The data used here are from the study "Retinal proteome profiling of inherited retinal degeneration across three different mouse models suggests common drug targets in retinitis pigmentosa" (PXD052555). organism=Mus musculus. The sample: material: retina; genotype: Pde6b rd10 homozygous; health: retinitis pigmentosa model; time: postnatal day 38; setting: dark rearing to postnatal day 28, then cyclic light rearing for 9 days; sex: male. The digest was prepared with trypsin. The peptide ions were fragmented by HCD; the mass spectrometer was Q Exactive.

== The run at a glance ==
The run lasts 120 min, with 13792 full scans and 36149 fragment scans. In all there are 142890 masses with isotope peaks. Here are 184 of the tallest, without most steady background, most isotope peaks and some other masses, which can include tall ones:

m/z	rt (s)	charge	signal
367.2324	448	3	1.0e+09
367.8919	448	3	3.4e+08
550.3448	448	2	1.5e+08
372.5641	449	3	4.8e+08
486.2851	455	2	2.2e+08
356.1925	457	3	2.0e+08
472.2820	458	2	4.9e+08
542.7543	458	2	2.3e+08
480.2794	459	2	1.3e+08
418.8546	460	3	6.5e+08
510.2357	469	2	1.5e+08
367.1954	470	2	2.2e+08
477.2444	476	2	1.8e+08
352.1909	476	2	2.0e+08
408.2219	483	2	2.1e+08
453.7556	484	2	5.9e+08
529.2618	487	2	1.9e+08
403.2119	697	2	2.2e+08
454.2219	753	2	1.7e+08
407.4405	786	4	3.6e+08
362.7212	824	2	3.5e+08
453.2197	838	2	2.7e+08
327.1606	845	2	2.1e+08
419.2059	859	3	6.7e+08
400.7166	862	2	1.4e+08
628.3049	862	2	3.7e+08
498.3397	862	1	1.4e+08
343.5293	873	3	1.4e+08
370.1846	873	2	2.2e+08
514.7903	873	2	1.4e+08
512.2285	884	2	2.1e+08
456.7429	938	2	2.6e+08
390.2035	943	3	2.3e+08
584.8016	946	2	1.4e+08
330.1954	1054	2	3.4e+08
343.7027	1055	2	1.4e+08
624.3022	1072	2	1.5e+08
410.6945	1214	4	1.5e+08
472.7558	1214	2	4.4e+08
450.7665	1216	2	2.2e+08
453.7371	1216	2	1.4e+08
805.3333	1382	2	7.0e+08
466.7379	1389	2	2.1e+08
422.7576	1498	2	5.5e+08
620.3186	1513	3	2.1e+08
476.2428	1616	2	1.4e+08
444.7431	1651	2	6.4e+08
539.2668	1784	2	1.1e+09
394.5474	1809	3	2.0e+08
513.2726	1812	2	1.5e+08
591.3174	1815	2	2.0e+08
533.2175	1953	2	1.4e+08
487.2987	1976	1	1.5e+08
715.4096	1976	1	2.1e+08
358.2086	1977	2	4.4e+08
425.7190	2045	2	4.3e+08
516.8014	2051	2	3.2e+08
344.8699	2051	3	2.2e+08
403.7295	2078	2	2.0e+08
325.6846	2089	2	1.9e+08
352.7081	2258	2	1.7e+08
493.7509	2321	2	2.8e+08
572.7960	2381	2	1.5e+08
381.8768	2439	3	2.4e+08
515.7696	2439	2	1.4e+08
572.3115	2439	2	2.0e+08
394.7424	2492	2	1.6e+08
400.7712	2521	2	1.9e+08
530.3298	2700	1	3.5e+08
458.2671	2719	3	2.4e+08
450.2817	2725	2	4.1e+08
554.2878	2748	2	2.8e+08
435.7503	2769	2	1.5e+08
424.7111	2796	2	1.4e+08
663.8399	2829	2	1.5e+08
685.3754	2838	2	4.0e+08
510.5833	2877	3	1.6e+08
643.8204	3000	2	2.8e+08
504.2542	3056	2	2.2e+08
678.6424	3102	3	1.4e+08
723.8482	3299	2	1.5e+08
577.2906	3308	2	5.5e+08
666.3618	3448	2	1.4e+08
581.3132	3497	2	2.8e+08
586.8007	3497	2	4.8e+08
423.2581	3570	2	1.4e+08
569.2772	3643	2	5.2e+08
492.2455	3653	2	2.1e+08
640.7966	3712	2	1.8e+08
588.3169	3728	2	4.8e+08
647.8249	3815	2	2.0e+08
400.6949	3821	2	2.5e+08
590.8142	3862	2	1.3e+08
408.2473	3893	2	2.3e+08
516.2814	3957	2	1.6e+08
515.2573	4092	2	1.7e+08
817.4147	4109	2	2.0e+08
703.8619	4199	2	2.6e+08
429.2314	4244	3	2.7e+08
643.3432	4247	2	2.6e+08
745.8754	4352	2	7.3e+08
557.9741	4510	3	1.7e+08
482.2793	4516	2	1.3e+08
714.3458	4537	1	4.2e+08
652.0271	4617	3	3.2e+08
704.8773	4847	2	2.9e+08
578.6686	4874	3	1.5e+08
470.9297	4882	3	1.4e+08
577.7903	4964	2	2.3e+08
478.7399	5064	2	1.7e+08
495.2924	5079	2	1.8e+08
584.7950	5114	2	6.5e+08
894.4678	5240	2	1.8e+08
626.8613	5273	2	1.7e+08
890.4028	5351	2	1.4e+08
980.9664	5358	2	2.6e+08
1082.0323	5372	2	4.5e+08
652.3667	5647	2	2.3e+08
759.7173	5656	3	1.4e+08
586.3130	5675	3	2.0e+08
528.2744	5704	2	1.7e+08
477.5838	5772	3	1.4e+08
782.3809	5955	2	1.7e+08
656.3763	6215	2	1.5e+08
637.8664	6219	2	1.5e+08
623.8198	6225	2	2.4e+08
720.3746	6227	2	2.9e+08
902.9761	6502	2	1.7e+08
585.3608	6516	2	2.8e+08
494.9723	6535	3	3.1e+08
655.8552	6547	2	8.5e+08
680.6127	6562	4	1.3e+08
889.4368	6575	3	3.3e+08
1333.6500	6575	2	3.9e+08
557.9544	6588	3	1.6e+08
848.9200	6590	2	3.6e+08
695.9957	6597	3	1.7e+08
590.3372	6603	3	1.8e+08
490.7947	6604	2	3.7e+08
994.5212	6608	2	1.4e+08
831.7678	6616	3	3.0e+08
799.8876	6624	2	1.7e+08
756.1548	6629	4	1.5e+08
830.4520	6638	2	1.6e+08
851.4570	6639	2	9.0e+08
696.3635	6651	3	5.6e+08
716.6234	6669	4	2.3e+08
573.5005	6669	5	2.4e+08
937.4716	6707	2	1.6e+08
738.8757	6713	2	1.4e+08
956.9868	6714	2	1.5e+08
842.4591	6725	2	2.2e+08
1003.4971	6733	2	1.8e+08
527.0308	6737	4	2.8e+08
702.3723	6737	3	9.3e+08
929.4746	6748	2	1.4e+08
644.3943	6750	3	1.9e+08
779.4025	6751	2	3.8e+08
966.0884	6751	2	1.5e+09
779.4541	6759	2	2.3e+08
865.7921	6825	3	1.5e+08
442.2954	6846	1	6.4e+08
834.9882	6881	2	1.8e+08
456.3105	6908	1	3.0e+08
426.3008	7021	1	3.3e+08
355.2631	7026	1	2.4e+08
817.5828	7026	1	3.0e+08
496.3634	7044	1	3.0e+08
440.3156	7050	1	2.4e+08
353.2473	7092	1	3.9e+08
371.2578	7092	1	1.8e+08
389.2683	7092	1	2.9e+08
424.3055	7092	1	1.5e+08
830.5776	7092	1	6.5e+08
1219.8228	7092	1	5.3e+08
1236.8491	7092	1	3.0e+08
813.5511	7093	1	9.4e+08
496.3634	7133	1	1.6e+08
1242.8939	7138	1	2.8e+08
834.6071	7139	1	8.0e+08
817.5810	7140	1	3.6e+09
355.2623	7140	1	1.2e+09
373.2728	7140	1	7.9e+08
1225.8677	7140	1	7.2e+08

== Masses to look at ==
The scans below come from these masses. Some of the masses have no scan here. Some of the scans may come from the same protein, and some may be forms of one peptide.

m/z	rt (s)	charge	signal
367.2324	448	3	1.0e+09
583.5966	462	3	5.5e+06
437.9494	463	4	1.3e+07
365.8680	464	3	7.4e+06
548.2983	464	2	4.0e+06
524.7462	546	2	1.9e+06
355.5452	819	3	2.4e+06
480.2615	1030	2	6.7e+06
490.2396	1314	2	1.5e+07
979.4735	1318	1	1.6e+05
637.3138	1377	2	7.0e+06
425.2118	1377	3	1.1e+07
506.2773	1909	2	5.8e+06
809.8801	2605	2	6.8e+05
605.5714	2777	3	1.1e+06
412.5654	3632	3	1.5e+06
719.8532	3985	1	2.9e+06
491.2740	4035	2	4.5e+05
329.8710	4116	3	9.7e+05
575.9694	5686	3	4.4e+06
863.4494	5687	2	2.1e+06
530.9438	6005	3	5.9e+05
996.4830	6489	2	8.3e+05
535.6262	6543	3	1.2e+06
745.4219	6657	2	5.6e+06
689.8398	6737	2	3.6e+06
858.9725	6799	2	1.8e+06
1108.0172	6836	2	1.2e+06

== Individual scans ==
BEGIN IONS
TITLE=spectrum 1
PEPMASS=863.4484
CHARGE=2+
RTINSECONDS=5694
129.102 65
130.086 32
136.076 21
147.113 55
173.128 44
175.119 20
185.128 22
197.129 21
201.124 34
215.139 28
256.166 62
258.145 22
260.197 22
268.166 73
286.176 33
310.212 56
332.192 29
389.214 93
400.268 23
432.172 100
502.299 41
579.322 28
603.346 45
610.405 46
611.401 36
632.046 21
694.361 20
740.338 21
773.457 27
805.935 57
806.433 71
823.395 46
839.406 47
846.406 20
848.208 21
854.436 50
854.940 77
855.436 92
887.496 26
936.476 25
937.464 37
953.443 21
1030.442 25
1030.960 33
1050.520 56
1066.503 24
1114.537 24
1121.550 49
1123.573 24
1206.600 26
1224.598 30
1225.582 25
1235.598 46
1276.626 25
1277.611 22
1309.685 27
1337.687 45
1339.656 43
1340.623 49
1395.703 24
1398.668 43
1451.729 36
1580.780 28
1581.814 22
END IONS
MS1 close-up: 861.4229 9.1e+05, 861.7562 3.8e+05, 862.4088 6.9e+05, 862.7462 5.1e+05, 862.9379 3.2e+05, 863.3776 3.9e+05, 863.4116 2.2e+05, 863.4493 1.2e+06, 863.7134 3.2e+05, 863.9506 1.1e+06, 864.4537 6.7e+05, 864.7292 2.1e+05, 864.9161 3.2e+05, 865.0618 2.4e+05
Plausible peptides: {"DRSSFFVNGLTLGGQK": "99%"}
From: Profilin-1 (Pfn1, P62962)
Ions assigned: y1-H2O at 129.10 | y1-NH3 at 130.09 | y1 at 147.11 | y2-NH3 at 258.15 | y3 at 332.19 | y4 at 389.21 | y5 at 502.30 | y6 at 603.35 | b6 at 740.34 | y8 at 773.46 | y15++ at 805.94 | y15++ 13C at 806.43 | b7 at 839.41 | prec-H2O++ at 854.44 | prec-NH3++ at 854.94 | prec-NH3++ 13C at 855.44 | y9 at 887.50 | b8 at 953.44 | b11-H2O at 1206.60 | b11 at 1224.60 | a12 at 1309.69 | b12 at 1337.69 | b14 at 1451.73

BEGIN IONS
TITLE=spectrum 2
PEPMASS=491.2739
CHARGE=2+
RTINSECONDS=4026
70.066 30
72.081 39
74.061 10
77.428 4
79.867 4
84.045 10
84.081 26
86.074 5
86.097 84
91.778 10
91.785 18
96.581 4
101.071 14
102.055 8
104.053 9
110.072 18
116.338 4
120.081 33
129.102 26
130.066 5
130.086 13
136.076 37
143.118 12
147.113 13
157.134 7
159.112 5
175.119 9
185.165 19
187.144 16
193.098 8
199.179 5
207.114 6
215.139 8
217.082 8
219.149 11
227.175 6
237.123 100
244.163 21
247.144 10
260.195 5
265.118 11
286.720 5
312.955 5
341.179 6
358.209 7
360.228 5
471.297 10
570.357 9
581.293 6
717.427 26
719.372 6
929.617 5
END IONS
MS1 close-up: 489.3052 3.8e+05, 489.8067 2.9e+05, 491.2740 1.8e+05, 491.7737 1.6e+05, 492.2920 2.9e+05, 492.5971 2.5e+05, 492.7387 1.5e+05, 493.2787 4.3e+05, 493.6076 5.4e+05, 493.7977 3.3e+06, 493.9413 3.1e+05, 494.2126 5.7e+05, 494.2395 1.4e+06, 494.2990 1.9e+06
Plausible peptides: {"TYFVINPK": "99%"}
From: Adenylate cyclase type 2 (Adcy2, Q80TL1)
Ions assigned: immonium P at 70.07 | immonium V at 72.08 | a1 at 74.06 | immonium K-NH3 at 84.08 | immonium L/I at 86.10 | immonium F at 120.08 | y1-H2O at 129.10 | y1-NH3 at 130.09 | immonium Y at 136.08 | y1 at 147.11 | FV-CO internal at 219.15 | a2 at 237.12 | y2 at 244.16 | FV internal at 247.14 | b2 at 265.12 | y3-NH3 at 341.18 | y3 at 358.21 | FVI internal at 360.23 | y4 at 471.30 | y5 at 570.36 | y6 at 717.43

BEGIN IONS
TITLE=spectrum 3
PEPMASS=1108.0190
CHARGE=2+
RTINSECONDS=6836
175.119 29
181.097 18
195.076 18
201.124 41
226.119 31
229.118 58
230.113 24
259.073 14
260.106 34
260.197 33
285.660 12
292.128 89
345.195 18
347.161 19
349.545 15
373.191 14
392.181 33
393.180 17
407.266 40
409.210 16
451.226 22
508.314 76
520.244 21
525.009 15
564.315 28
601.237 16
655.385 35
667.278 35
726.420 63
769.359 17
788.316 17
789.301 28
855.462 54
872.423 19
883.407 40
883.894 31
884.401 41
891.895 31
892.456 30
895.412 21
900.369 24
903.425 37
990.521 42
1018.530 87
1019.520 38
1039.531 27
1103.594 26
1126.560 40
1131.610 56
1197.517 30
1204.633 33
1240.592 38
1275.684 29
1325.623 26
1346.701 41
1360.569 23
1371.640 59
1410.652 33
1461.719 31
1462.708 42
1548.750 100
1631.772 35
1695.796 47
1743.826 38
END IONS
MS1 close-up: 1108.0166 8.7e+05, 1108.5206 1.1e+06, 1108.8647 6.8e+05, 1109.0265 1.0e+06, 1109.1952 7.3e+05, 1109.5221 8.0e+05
Plausible peptides: {"DLYQM[Oxidation]SDSQLYEAFTFLK": "99%"}
From: Dihydropyrimidinase-related protein 1 (Crmp1, P97427)
Ions assigned: a2 at 201.12 | b2 at 229.12 | y2 at 260.20 | YQ internal at 292.13 | b3 at 392.18 | y3 at 407.27 | y4 at 508.31 | b4 at 520.24 | y5 at 655.39 | b5 at 667.28 | y6 at 726.42 | y7 at 855.46 | y15-H2O++ at 903.43 | y8 at 1018.53 | y9 at 1131.61 | b10 at 1197.52 | y11 at 1346.70 | b11 at 1360.57 | y12 at 1461.72 | y13 at 1548.75 | y14 at 1695.80

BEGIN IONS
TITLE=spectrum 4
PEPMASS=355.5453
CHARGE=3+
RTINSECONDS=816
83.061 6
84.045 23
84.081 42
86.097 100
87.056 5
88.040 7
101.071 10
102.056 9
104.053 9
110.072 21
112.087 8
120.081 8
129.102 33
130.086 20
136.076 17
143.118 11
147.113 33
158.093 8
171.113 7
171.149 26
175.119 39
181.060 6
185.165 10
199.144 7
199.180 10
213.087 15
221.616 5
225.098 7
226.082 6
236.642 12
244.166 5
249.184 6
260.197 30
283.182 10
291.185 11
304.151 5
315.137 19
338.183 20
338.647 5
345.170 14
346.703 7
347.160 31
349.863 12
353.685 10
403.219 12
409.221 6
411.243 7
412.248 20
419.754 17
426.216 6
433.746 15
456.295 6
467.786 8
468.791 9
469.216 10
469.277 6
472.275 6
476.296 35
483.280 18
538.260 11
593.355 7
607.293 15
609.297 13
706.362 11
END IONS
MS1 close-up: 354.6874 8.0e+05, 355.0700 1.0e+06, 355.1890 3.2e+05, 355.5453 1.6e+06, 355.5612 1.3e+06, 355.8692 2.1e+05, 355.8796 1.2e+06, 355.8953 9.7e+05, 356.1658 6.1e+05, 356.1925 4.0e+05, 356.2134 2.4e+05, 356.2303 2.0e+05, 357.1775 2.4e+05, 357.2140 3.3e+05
Plausible peptides: {"VVTRHPDLK": "99%"}
From: Calpain small subunit 1 (Capns1, O88456)
Ions assigned: immonium K-NH3 at 84.08 | immonium L/I at 86.10 | immonium D at 88.04 | immonium H at 110.07 | immonium R-NH3 at 112.09 | y1-H2O at 129.10 | y1-NH3 at 130.09 | y1 at 147.11 | a2 at 171.15 | b2 at 199.14 | y4++ at 236.64 | y2 at 260.20 | b7++ at 403.22 | y7++ at 433.75 | b4 at 456.30 | y4 at 472.28 | y8++ at 483.28 | b5 at 593.36

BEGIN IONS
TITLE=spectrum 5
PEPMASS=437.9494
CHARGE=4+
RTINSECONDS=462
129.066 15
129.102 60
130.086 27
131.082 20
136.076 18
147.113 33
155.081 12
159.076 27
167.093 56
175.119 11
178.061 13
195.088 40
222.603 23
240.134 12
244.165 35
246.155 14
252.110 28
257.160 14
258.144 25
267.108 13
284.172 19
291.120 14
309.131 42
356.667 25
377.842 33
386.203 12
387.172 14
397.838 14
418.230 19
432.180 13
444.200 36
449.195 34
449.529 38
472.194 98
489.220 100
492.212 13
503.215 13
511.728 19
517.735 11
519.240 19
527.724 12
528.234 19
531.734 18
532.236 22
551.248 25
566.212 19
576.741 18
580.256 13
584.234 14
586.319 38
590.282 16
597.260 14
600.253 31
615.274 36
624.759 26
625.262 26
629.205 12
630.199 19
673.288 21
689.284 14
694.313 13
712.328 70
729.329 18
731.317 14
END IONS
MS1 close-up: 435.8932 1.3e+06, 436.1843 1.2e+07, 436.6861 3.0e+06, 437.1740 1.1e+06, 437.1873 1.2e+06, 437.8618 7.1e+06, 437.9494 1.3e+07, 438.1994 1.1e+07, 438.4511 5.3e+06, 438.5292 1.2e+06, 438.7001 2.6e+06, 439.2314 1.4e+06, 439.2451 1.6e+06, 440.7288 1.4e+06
Plausible peptides: {"PGHLARDC[Carbamidomethyl]DHADEQK": "99%"}
From: Isoform 2 of CCHC-type zinc finger nucleic acid binding protein (Cnbp, P53996-2) (or a close relative)
Ions assigned: y1-H2O at 129.10 | y1-NH3 at 130.09 | y1 at 147.11 | b2 at 155.08 | y2-H2O at 257.16 | y2-NH3 at 258.14 | y3-H2O at 386.20 | b10+++ at 387.17 | b12+++ at 449.20 | b12+++ 13C at 449.53 | b13+++ at 492.21 | b9-NH3++ at 503.22 | b9++ at 511.73 | y4 at 519.24 | y13+++ at 532.24 | y14+++ at 551.25 | b10++ at 580.26 | y5 at 590.28 | b12++ at 673.29 | y12++ at 729.33

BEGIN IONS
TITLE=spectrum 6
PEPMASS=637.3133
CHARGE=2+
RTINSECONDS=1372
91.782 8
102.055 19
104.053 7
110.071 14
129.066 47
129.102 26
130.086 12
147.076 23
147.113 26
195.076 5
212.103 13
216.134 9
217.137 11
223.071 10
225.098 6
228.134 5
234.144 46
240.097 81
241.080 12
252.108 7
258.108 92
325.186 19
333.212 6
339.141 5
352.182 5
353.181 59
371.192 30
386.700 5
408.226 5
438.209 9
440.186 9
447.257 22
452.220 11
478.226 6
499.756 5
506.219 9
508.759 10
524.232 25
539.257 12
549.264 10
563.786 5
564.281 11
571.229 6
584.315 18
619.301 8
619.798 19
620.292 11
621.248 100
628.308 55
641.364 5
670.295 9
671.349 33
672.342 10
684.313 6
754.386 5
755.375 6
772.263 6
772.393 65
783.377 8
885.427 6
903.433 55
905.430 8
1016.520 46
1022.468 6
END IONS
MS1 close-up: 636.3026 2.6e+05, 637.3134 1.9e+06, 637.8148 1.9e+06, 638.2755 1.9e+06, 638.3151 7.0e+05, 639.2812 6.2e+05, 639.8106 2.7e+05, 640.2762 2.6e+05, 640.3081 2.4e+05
Plausible peptides: {"EQLMTSHNVSK": "99%"}
From: Secretagogin (Scgn, Q91WD9)
Ions assigned: a1 at 102.06 | immonium M at 104.05 | immonium H at 110.07 | y1-H2O at 129.10 | y1-NH3 at 130.09 | y1 at 147.11 | y2-H2O at 216.13 | SH internal at 225.10 | y2 at 234.14 | b2-H2O at 240.10 | b2-NH3 at 241.08 | HN internal at 252.11 | b2 at 258.11 | y3 at 333.21 | SHN internal at 339.14 | b3-H2O at 353.18 | b3 at 371.19 | y7++ at 386.70 | SHNV internal at 438.21 | TSHN internal at 440.19 | y4 at 447.26 | y8++ at 452.22 | y9-H2O++ at 499.76 | y9++ at 508.76 | y10-H2O++ at 563.79 | y10-NH3++ at 564.28 | y5 at 584.32 | prec-H2O++ at 628.31 | y6 at 671.35 | y7-H2O at 754.39 | y7 at 772.39 | y8-H2O at 885.43 | y8 at 903.43 | y9 at 1016.52 | b9-H2O at 1022.47

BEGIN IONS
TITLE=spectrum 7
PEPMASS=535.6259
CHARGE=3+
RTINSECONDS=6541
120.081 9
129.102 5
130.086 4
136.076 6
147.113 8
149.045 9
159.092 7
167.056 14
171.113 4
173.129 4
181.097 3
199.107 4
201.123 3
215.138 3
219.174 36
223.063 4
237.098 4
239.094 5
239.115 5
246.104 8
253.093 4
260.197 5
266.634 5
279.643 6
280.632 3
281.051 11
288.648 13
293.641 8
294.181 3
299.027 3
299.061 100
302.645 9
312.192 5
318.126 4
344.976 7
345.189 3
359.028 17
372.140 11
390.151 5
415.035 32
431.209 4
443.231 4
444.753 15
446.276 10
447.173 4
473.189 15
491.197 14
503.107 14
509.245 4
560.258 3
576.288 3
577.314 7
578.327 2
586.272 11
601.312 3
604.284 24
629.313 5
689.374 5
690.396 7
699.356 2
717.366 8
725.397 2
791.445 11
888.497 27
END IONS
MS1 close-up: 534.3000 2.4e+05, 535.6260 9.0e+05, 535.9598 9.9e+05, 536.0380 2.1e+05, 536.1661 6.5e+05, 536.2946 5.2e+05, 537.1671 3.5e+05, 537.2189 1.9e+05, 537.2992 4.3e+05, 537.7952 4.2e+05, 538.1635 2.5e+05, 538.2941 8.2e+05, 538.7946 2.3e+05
Plausible peptides: {"HDHTLIPTIMWLK": "99%"}
From: Neuronal cell adhesion molecule (Nrcam, Q810U4)
Ions assigned: y1-H2O at 129.10 | y1-NH3 at 130.09 | y1 at 147.11 | immonium W at 159.09 | b4-H2O++ at 237.10 | b4++ at 246.10 | b2 at 253.09 | y2 at 260.20 | b5-H2O++ at 293.64 | IPT-H2O internal at 294.18 | b5++ at 302.65 | IPT internal at 312.19 | b3-H2O at 372.14 | b3 at 390.15 | IMW internal at 431.21 | PTIM internal at 443.23 | y7++ at 444.75 | y3 at 446.28 | b4-H2O at 473.19 | b4 at 491.20 | a5 at 576.29 | y4 at 577.31 | b5-H2O at 586.27 | b5 at 604.28 | PTIMW internal at 629.31 | a6 at 689.37 | y5 at 690.40 | b6-H2O at 699.36 | b6 at 717.37 | y12-H2O++ at 725.40 | y6 at 791.45 | y7 at 888.50

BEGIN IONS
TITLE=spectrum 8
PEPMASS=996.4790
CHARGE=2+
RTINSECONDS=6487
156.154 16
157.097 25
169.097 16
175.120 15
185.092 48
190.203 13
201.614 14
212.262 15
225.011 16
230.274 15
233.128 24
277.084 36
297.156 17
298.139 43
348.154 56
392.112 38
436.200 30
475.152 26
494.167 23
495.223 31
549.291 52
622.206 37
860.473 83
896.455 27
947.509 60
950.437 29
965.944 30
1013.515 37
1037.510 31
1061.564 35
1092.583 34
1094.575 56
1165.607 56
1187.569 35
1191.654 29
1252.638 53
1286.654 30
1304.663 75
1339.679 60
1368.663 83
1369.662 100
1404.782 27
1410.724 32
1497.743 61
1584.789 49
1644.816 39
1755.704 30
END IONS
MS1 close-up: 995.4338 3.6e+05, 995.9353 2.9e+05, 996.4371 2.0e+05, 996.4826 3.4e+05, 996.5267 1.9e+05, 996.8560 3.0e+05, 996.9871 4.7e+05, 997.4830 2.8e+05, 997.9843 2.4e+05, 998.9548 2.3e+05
Plausible peptides: {"SPYFSASSAFSPTILSSDK": "99%"}
From: Kinesin-like protein KIF21A (Kif21a, Q9QXL2)
Ions assigned: a2 at 157.10 | b2 at 185.09 | b3 at 348.15 | y4 at 436.20 | b4 at 495.22 | y5 at 549.29 | y8 at 860.47 | y9 at 947.51 | y10 at 1094.58 | y11 at 1165.61 | y12 at 1252.64 | y13 at 1339.68 | y14 at 1410.72 | y15 at 1497.74 | y16 at 1644.82
Likely interfering peptide: M[Oxidation]EDTEPFSAELLSAM[Oxidation]MR (2+, m/z 995.43): y1 at 175.12 | b2 at 277.08 | b3 at 392.11 | b5 at 622.21 | y9 at 1037.51 | y12 at 1368.66

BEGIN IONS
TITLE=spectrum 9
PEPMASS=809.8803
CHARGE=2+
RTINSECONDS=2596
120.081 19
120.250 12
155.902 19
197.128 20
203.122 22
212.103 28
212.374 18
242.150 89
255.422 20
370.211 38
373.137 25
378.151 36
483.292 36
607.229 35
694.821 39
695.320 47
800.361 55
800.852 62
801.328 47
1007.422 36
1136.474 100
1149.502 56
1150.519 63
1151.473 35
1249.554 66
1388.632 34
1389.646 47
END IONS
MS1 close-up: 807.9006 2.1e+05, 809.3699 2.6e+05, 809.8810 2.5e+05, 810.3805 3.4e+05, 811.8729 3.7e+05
Plausible peptides: {"GALQIEQSEESDQGK": "90%"}
From: Receptor-type tyrosine-protein phosphatase delta (Ptprd, Q64487)
Ions assigned: b3 at 242.15 | b4 at 370.21 | b5 at 483.29 | y9 at 1007.42 | y10 at 1136.47 | y11 at 1249.55

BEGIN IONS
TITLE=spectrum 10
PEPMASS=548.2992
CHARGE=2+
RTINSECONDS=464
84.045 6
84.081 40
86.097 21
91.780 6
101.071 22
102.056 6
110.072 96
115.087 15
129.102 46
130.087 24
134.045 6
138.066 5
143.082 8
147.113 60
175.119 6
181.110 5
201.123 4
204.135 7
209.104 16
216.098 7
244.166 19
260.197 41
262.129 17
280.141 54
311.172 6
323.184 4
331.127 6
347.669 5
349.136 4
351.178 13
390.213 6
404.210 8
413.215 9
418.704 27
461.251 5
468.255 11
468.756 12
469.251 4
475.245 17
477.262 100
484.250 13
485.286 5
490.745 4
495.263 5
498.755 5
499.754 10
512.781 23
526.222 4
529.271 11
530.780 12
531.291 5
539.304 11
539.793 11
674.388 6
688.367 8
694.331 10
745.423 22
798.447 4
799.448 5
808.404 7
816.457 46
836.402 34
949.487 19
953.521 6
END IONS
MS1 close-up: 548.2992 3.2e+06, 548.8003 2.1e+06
Plausible peptides: {"AAHAAREELK": "99%"}
From: Lamin-B2 (Lmnb2, P21619)
Ions assigned: immonium E-H2O at 84.05 | immonium K-NH3 at 84.08 | immonium L/I at 86.10 | immonium E at 102.06 | immonium H at 110.07 | a2 at 115.09 | y1-H2O at 129.10 | y1-NH3 at 130.09 | b2 at 143.08 | y1 at 147.11 | AH-CO internal at 181.11 | AH internal at 209.10 | y2 at 260.20 | b3-H2O at 262.13 | b3 at 280.14 | a4 at 323.18 | b4 at 351.18 | b8++ at 418.70 | y8-H2O++ at 468.26 | y8-H2O++ 13C at 468.76 | b9++ at 475.25 | y8++ at 477.26 | y9++ at 512.78 | y5 at 674.39 | y6 at 745.42 | y7-H2O at 798.45 | a8 at 808.40 | y7 at 816.46 | b8 at 836.40 | b9 at 949.49 | y8 at 953.52

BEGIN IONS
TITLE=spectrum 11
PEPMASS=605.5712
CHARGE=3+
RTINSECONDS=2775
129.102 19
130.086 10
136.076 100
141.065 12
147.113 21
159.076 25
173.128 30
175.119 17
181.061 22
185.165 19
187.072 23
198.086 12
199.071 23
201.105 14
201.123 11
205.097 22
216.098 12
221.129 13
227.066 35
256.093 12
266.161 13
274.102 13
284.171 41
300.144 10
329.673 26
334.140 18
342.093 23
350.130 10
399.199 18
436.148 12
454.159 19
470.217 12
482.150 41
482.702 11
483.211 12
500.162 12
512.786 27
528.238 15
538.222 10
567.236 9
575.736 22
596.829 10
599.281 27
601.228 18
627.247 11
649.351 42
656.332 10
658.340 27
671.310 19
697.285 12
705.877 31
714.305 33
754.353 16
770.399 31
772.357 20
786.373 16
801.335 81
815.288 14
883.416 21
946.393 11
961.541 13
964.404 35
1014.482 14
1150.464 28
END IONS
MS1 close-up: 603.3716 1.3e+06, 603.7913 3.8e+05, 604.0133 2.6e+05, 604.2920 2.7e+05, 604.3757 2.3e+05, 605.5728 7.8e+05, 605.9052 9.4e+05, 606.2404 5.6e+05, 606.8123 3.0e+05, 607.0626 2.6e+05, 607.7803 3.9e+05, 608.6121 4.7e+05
Plausible peptides: {"EDDGTFGEYSDAEDHK": "99%"}
From: Neuronal cell adhesion molecule (Nrcam, Q810U4)
Ions assigned: y1-H2O at 129.10 | y1-NH3 at 130.09 | immonium Y at 136.08 | GT-H2O internal at 141.07 | y1 at 147.11 | GT internal at 159.08 | GE internal at 187.07 | FG internal at 205.10 | b2-H2O at 227.07 | DGT-H2O internal at 256.09 | y2-H2O at 266.16 | DGT internal at 274.10 | y2 at 284.17 | y5++ at 300.14 | FGE internal at 334.14 | b3-H2O at 342.09 | y3 at 399.20 | y8++ at 482.70 | b5-H2O at 500.16 | y4 at 528.24 | y9-H2O++ at 538.22 | y10++ at 575.74 | y5 at 599.28 | y6-NH3 at 697.29 | y6 at 714.31 | y7 at 801.34 | y8-H2O at 946.39 | y8 at 964.40 | y10 at 1150.46

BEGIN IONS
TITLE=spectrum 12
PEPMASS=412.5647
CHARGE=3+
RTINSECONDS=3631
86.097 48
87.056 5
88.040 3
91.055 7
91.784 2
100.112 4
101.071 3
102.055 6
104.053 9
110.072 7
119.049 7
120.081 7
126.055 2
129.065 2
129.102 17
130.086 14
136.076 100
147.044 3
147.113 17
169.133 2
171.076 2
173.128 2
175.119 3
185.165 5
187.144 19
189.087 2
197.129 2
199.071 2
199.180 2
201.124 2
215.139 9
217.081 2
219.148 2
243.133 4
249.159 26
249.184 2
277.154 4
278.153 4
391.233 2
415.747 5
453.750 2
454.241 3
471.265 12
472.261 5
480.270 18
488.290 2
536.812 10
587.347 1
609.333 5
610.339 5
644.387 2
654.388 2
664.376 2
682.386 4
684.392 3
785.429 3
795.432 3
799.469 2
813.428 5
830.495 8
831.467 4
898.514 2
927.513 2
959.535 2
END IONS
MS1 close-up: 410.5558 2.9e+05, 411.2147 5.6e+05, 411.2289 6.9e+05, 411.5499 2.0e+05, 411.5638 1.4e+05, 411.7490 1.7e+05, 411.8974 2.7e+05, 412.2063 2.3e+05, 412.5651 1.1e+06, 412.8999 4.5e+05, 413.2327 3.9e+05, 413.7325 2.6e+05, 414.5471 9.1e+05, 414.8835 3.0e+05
Plausible peptides: {"YLESVRPLMK": "99%"}
From: Carnitine O-palmitoyltransferase 1, liver isoform (Cpt1a, P97742)
Ions assigned: immonium L/I at 86.10 | immonium E at 102.06 | immonium M at 104.05 | y1-H2O at 129.10 | y1-NH3 at 130.09 | immonium Y at 136.08 | y1 at 147.11 | ES-CO internal at 189.09 | ES-H2O internal at 199.07 | LE-CO internal at 215.14 | ES internal at 217.08 | LE internal at 243.13 | a2 at 249.16 | b2 at 277.15 | y2 at 278.15 | y3 at 391.23 | y7++ at 415.75 | y4-NH3 at 471.27 | y8++ at 480.27 | y4 at 488.29 | y9++ at 536.81 | y5 at 644.39 | y7 at 830.50 | y8 at 959.54

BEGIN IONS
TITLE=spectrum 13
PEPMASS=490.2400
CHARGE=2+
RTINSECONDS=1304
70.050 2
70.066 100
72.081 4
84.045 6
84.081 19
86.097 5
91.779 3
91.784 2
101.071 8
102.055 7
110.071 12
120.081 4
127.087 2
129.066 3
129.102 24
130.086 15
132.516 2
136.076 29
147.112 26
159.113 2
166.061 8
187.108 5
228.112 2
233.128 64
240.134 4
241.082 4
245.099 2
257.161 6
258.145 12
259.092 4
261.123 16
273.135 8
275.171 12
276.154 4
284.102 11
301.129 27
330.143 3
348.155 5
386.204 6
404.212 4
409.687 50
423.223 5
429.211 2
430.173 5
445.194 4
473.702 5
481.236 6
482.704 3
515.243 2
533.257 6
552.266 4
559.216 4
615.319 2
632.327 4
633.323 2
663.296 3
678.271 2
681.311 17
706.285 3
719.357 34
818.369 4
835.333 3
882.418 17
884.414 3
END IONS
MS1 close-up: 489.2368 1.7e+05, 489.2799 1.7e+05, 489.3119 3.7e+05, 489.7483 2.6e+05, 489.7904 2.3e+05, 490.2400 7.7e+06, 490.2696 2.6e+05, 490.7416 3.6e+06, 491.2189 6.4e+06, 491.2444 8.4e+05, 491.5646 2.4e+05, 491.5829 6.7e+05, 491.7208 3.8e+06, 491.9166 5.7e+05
Plausible peptides: {"PYSVEEQK": "99%"}
From: Sodium/potassium-transporting ATPase subunit beta-3 (Atp1b3, P97370)
Ions assigned: immonium P at 70.07 | immonium V at 72.08 | immonium E-H2O at 84.05 | immonium K-NH3 at 84.08 | immonium Q at 101.07 | immonium E at 102.06 | y1-H2O at 129.10 | y1-NH3 at 130.09 | immonium Y at 136.08 | y1 at 147.11 | SV-CO internal at 159.11 | SV internal at 187.11 | a2 at 233.13 | EE-H2O internal at 241.08 | y2-H2O at 257.16 | y2-NH3 at 258.15 | EE internal at 259.09 | b2 at 261.12 | y2 at 275.17 | b3-H2O at 330.14 | b3 at 348.16 | y3-H2O at 386.20 | y3 at 404.21 | b4-H2O at 429.21 | SVEE internal at 445.19 | prec-H2O++ at 481.24 | y4-H2O at 515.24 | y4 at 533.26 | y5 at 632.33 | y6 at 719.36 | y7 at 882.42

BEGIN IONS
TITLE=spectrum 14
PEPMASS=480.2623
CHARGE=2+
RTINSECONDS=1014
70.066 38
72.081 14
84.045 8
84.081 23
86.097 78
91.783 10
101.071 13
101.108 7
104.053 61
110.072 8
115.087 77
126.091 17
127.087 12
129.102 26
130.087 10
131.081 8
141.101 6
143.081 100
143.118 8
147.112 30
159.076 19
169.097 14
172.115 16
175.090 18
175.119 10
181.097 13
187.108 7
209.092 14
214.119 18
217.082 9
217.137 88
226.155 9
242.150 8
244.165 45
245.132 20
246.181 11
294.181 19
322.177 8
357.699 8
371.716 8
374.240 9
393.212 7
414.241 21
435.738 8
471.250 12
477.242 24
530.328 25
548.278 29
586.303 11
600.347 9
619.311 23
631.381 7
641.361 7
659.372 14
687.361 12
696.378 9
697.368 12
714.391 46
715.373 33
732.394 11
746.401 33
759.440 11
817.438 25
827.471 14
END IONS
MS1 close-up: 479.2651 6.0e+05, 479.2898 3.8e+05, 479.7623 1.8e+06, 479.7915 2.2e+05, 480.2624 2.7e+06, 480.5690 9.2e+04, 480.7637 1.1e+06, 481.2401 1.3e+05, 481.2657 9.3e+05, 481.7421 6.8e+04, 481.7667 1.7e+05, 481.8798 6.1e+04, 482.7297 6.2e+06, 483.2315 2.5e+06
Plausible peptides: {"AAASEGVQVK": "99%"}
From: Methyl-CpG-binding protein 2 (Mecp2, Q9Z2D6)
Ions assigned: immonium V at 72.08 | immonium E-H2O at 84.05 | immonium K-NH3 at 84.08 | immonium Q at 101.07 | immonium K at 101.11 | a2 at 115.09 | y1-H2O at 129.10 | y1-NH3 at 130.09 | b2 at 143.08 | y1 at 147.11 | b3 at 214.12 | y2 at 246.18 | y3 at 374.24 | y9-H2O++ at 435.74 | prec-H2O++ at 471.25 | y5 at 530.33 | y6-H2O at 641.36 | y6 at 659.37 | y7 at 746.40 | y8 at 817.44
Likely interfering peptide: EPIAASTNR (2+, m/z 479.75): y1 at 175.12 | y4 at 477.24 | y5 at 548.28 | y6 at 619.31 | y7 at 732.39

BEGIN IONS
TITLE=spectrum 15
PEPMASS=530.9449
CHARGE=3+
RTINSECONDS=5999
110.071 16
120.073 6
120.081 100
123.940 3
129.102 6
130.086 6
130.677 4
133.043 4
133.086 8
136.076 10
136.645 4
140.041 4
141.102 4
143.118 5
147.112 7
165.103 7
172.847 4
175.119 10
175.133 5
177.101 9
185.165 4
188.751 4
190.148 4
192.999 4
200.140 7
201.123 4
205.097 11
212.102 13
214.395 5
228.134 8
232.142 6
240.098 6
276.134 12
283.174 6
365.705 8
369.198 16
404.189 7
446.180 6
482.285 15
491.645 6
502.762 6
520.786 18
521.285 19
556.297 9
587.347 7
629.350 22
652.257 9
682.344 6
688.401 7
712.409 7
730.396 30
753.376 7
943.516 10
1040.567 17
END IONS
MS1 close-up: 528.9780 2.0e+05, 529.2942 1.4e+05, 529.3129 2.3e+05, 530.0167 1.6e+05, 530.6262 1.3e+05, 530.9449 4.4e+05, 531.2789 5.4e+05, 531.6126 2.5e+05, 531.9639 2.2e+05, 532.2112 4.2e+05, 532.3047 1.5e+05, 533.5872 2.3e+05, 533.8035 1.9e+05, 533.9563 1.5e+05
Plausible peptides: {"FGFQAPNVTFLHGR": "99%"}
From: Arsenite methyltransferase (As3mt, Q91WU5)
Ions assigned: immonium H at 110.07 | immonium F at 120.08 | y1 at 175.12 | a2 at 177.10 | VT internal at 201.12 | b2 at 205.10 | PN internal at 212.10 | y2 at 232.14 | FQ internal at 276.13 | y6++ at 365.71 | y3 at 369.20 | GFQA internal at 404.19 | y4 at 482.29 | y9++ at 520.79 | y9++ 13C at 521.29 | y10++ at 556.30 | y5 at 629.35 | y6 at 730.40 | y8 at 943.52 | y9 at 1040.57

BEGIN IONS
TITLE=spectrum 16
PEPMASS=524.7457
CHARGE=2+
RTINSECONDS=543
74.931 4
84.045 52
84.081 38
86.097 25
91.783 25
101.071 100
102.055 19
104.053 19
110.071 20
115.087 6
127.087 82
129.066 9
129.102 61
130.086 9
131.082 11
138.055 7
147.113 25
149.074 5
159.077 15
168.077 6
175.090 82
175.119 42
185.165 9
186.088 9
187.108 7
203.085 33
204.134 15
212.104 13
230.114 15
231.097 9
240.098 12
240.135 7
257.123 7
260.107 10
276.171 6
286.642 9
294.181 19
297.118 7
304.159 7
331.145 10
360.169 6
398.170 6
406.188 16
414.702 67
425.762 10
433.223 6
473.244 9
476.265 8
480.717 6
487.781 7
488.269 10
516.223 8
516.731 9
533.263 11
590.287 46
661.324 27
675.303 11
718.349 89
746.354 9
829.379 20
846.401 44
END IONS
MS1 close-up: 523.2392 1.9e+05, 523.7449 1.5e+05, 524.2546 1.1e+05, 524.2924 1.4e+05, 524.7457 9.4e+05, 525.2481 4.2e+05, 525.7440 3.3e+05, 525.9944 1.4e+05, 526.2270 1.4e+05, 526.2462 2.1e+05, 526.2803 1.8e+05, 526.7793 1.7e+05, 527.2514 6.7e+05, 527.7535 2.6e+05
Plausible peptides: {"AMQGAGTQER": "99%"}
From: Annexin A7 (Anxa7, Q07076)
Ions assigned: immonium E-H2O at 84.05 | immonium Q at 101.07 | immonium E at 102.06 | immonium M at 104.05 | GA internal at 129.07 | GT-CO internal at 131.08 | GT internal at 159.08 | a2 at 175.09 | y1 at 175.12 | QG internal at 186.09 | b2 at 203.09 | TQ-H2O internal at 212.10 | TQ internal at 230.11 | QGA internal at 257.12 | MQ internal at 260.11 | y5-H2O++ at 286.64 | y2 at 304.16 | b3 at 331.15 | y8-H2O++ at 414.70 | y9-NH3++ at 480.72 | b6 at 516.22 | y4 at 533.26 | y5 at 590.29 | y6 at 661.32 | y7 at 718.35 | y8-NH3 at 829.38 | y8 at 846.40

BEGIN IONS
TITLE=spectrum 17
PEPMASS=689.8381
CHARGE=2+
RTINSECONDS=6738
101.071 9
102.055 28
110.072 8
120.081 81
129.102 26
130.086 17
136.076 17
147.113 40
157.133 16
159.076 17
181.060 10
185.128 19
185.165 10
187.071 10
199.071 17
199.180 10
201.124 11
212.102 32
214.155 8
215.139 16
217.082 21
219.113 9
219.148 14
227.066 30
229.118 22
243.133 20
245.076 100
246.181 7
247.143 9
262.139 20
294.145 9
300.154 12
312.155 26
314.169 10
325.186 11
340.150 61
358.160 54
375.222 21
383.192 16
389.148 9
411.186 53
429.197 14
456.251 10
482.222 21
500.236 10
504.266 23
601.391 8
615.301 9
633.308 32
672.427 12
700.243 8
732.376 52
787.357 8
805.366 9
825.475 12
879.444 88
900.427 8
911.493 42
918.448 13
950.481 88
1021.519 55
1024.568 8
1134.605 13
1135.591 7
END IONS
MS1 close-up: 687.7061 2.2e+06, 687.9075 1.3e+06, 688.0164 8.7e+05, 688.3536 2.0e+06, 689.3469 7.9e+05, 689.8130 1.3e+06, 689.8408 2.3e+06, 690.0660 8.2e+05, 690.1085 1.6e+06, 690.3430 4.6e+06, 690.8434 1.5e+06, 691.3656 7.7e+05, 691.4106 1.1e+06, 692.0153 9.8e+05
Plausible peptides: {"EDLAAFVEELDK": "99%"}
From: DNA topoisomerase 2-beta (Top2b, Q64511)
Ions assigned: a1 at 102.06 | immonium F at 120.08 | y1-H2O at 129.10 | y1-NH3 at 130.09 | y1 at 147.11 | LA-CO internal at 157.13 | LA internal at 185.13 | DL-CO internal at 201.12 | EL-CO internal at 215.14 | a2 at 217.08 | AF internal at 219.11 | FV-CO internal at 219.15 | b2-H2O at 227.07 | DL internal at 229.12 | EL internal at 243.13 | b2 at 245.08 | FV internal at 247.14 | y2 at 262.14 | DLA internal at 300.15 | b3-H2O at 340.15 | b3 at 358.16 | y3 at 375.22 | b4-H2O at 411.19 | b4 at 429.20 | b5-H2O at 482.22 | b5 at 500.24 | y4 at 504.27 | y5-H2O at 615.30 | y5 at 633.31 | y6 at 732.38 | y7 at 879.44 | y8 at 950.48 | y9 at 1021.52 | y10 at 1134.61

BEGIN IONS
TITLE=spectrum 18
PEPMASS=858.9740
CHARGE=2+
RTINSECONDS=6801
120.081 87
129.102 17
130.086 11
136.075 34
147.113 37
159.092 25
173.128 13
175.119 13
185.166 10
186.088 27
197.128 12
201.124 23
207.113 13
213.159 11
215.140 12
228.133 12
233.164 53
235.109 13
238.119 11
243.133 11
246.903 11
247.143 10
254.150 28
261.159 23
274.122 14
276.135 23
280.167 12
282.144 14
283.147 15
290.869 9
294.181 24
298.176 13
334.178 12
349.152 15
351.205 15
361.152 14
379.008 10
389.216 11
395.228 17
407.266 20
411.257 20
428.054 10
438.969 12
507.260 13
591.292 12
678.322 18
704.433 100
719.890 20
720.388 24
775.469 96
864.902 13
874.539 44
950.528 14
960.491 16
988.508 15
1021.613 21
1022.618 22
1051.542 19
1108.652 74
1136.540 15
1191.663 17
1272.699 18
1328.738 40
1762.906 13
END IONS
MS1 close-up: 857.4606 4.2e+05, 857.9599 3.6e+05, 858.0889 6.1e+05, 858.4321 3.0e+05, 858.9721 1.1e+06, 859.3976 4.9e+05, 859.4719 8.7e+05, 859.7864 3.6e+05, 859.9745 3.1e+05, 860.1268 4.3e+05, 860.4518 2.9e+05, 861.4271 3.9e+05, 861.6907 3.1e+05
Plausible peptides: {"LFQGYSFVAPSILFK": "99%"}
From: Ribosomal protein S6 kinase alpha-5 (Rps6ka5, Q8C050)
Ions assigned: immonium F at 120.08 | y1-H2O at 129.10 | y1-NH3 at 130.09 | immonium Y at 136.08 | y1 at 147.11 | SI-CO internal at 173.13 | QG internal at 186.09 | SI internal at 201.12 | SF-CO internal at 207.11 | a2 at 233.16 | SF internal at 235.11 | FV internal at 247.14 | b2 at 261.16 | FQ internal at 276.14 | PSI-H2O internal at 280.17 | y2 at 294.18 | PSI internal at 298.18 | SFV internal at 334.18 | QGY internal at 349.15 | b3 at 389.22 | y3 at 407.27 | PSIL internal at 411.26 | b5-H2O at 591.29 | b6-H2O at 678.32 | y6 at 704.43 | y13-H2O++ at 719.89 | y13-NH3++ at 720.39 | y7 at 775.47 | y8 at 874.54 | y9 at 1021.61 | y9 13C at 1022.62 | y10 at 1108.65 | y12 at 1328.74

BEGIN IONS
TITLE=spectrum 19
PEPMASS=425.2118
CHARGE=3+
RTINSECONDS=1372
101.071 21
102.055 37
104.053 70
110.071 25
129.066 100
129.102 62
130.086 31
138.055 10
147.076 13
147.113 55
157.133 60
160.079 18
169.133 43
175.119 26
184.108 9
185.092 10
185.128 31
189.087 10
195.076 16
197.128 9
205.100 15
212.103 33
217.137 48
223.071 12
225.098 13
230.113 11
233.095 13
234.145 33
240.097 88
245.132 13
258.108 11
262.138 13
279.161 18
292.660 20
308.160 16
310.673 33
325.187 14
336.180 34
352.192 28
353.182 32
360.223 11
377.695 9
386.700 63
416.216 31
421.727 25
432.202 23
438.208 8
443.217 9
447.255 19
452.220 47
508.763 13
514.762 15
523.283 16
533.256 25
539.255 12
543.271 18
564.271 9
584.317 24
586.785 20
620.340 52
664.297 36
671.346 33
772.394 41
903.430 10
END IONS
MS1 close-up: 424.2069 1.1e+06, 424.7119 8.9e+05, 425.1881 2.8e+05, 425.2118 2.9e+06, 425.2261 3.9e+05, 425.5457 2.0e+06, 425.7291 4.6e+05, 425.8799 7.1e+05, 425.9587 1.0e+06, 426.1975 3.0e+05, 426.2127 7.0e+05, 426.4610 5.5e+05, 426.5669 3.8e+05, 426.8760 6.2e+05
The same neutral mass as scan 6, in a different charge state and at about the same time. Recurring here: that scan's y4, y5, y6, y7, y7++, y8, y8++ and y9++.
Plausible peptides: {"EQLMTSHNVSK": "99%"}
From: Secretagogin (Scgn, Q91WD9)
Ions assigned: immonium Q at 101.07 | a1 at 102.06 | immonium M at 104.05 | immonium H at 110.07 | y1-H2O at 129.10 | y1-NH3 at 130.09 | y1 at 147.11 | TS internal at 189.09 | MT-CO internal at 205.10 | LM-CO internal at 217.14 | SH internal at 225.10 | a2 at 230.11 | MT internal at 233.10 | y2 at 234.15 | b2-H2O at 240.10 | LM internal at 245.13 | b2 at 258.11 | y5++ at 292.66 | y6++ at 336.18 | b3-H2O at 353.18 | y7-H2O++ at 377.70 | y7++ at 386.70 | SHNV internal at 438.21 | y8-H2O++ at 443.22 | y4 at 447.26 | y8++ at 452.22 | y9++ at 508.76 | y5 at 584.32 | y6 at 671.35 | y7 at 772.39 | y8 at 903.43

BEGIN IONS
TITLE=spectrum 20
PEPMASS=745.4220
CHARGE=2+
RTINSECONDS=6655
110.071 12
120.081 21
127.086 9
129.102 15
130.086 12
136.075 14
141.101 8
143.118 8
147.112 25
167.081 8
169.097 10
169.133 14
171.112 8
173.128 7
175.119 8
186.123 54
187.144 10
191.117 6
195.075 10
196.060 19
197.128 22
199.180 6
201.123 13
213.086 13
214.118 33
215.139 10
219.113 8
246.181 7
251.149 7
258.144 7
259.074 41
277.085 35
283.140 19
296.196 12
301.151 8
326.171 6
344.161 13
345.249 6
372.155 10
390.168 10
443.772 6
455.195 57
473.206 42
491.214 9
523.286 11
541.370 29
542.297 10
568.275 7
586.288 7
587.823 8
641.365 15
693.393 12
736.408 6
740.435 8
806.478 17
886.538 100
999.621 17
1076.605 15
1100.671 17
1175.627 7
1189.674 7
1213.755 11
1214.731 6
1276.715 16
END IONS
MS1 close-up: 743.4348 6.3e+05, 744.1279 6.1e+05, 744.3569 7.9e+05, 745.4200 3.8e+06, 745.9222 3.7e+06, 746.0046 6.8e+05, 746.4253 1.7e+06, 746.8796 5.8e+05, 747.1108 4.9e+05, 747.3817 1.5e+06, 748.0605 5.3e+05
Plausible peptides: {"NVSLGNVLAVAYAAK": "98%"}
From: Dipeptidyl peptidase 3 (Dpp3, Q99KK7)
Ions assigned: y1-H2O at 129.10 | y1-NH3 at 130.09 | immonium Y at 136.08 | y1 at 147.11 | a2 at 186.12 | y2-NH3 at 201.12 | b2 at 214.12 | SLG internal at 258.14 | b3-H2O at 283.14 | b3 at 301.15 | y5 at 523.29 | b6-NH3 at 568.28 | y7 at 693.39 | prec-H2O++ at 736.41 | y8 at 806.48 | y11 at 1076.61 | y12 at 1189.67 | y13 at 1276.72
Likely interfering peptide: EM[Oxidation]LTLPTFPVVVK (2+, m/z 745.42): y2 at 246.18 | b2 at 277.09 | y3 at 345.25 | b3 at 390.17 | b4 at 491.21 | y5 at 541.37 | y8 at 886.54 | y9 at 999.62 | y10 at 1100.67 | y11 at 1213.76

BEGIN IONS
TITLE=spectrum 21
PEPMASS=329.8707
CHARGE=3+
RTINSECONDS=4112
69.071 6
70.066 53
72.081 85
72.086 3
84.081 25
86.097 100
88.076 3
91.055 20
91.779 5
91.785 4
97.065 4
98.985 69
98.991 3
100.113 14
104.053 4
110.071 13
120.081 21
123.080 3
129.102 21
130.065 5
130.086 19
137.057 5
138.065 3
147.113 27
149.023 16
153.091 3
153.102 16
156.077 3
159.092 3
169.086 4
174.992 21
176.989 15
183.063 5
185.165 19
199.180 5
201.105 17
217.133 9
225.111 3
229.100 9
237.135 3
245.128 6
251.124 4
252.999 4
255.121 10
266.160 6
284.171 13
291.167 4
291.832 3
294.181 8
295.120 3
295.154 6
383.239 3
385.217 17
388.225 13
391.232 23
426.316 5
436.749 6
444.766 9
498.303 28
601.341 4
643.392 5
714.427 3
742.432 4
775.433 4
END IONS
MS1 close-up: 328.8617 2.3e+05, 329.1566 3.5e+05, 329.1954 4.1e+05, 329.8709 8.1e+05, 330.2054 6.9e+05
Plausible peptides: {"VLIRDPFK": "98%"}
From: Arsenite methyltransferase (As3mt, Q91WU5)
Ions assigned: immonium P at 70.07 | immonium V at 72.08 | immonium K-NH3 at 84.08 | immonium L/I at 86.10 | immonium F at 120.08 | y1-H2O at 129.10 | y1-NH3 at 130.09 | y1 at 147.11 | a2 at 185.17 | PF-CO internal at 217.13 | PF internal at 245.13 | y2 at 294.18 | IRD internal at 385.22 | y6++ at 388.23 | y3 at 391.23 | y7++ at 444.77 | LIRD internal at 498.30 | y6 at 775.43

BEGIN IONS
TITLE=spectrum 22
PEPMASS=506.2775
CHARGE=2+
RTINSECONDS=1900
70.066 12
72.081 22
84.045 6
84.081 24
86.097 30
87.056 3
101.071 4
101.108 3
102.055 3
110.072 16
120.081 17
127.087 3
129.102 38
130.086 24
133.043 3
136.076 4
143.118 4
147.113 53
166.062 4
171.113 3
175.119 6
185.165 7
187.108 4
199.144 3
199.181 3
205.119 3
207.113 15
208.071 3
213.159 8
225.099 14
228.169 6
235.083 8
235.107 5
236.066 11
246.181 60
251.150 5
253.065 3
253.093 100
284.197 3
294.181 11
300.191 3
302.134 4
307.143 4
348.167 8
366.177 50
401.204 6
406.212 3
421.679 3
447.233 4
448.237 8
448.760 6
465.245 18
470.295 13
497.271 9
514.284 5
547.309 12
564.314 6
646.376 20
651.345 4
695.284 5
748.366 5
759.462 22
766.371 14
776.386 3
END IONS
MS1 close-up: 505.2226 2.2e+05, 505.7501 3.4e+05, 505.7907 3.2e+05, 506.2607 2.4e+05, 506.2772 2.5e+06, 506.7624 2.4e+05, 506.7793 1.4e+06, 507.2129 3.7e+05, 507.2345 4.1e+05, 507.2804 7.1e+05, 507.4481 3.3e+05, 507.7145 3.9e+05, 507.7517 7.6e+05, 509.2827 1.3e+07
Plausible peptides: {"DHLVVSDVK": "99%"}
From: Neuronal cell adhesion molecule (Nrcam, Q810U4)
Ions assigned: immonium V at 72.08 | immonium K-NH3 at 84.08 | immonium L/I at 86.10 | immonium K at 101.11 | immonium H at 110.07 | y1-H2O at 129.10 | y1-NH3 at 130.09 | y1 at 147.11 | LV-CO internal at 185.17 | VS internal at 187.11 | VV internal at 199.14 | LV internal at 213.16 | a2 at 225.10 | y2-H2O at 228.17 | b2-H2O at 235.08 | y2 at 246.18 | HL internal at 251.15 | b2 at 253.09 | VSD internal at 302.13 | b3-H2O at 348.17 | b3 at 366.18 | VVSD internal at 401.20 | b4-H2O at 447.23 | y4 at 448.24 | y8++ at 448.76 | b4 at 465.25 | prec-H2O++ at 497.27 | y5 at 547.31 | b5 at 564.31 | y6 at 646.38 | b6 at 651.35 | b7-H2O at 748.37 | y7 at 759.46 | b7 at 766.37

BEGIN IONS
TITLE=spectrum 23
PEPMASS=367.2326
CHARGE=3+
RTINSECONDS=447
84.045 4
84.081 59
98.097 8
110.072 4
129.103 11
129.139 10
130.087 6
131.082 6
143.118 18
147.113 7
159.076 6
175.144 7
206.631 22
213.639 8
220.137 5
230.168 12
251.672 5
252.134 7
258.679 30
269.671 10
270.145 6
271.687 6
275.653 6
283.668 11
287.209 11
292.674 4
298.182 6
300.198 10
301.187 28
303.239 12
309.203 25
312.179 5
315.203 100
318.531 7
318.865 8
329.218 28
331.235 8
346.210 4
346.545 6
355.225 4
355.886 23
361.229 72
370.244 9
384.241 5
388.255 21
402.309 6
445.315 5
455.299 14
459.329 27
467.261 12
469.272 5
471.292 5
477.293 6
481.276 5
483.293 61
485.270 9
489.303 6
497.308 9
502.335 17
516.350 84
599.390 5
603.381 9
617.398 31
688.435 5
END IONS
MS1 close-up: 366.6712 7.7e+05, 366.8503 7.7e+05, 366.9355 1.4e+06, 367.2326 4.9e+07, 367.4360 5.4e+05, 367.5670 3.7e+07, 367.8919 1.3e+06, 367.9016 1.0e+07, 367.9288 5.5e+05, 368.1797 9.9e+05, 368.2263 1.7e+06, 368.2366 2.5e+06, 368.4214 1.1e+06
Plausible peptides: none found

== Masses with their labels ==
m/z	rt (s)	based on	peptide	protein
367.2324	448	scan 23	no label	-
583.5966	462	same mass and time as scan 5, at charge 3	PGHLARDC[Carbamidomethyl]DHADEQK	Cnbp (or a close relative)
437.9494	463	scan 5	PGHLARDC[Carbamidomethyl]DHADEQK	Cnbp (or a close relative)
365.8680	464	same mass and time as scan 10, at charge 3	AAHAAREELK	Lmnb2
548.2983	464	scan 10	AAHAAREELK	Lmnb2
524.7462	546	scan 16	AMQGAGTQER	Anxa7
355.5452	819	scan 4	VVTRHPDLK	Capns1
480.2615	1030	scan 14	AAASEGVQVK	Mecp2
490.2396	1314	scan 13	PYSVEEQK	Atp1b3
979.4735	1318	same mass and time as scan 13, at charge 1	PYSVEEQK	Atp1b3
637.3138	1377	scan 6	EQLMTSHNVSK	Scgn
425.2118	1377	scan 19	EQLMTSHNVSK	Scgn
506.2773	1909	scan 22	DHLVVSDVK	Nrcam
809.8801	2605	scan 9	GALQIEQSEESDQGK	Ptprd
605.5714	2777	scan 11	EDDGTFGEYSDAEDHK	Nrcam
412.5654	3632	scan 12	YLESVRPLMK	Cpt1a
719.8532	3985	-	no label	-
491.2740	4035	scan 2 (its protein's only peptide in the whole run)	TYFVINPK	Adcy2 (rests on one peptide)
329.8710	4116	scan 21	VLIRDPFK	As3mt
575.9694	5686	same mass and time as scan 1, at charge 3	DRSSFFVNGLTLGGQK	Pfn1
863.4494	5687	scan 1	DRSSFFVNGLTLGGQK	Pfn1
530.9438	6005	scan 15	FGFQAPNVTFLHGR	As3mt
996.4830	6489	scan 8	SPYFSASSAFSPTILSSDK	Kif21a
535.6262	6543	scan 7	HDHTLIPTIMWLK	Nrcam
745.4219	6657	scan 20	NVSLGNVLAVAYAAK	Dpp3
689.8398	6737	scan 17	EDLAAFVEELDK	Top2b
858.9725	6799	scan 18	LFQGYSFVAPSILFK	Rps6ka5
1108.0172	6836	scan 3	DLYQM[Oxidation]SDSQLYEAFTFLK	Crmp1

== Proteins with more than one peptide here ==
- Scans 7, 11 and 22: 3 peptides of Neuronal cell adhesion molecule (Nrcam, Q810U4). These scans cover residues 565-577, 593-601 and 1169-1184 of its 1256 residues.
- Scans 15 and 21: 2 peptides of Arsenite methyltransferase (As3mt, Q91WU5). These scans cover residues 123-136 and 342-349 of its 376 residues.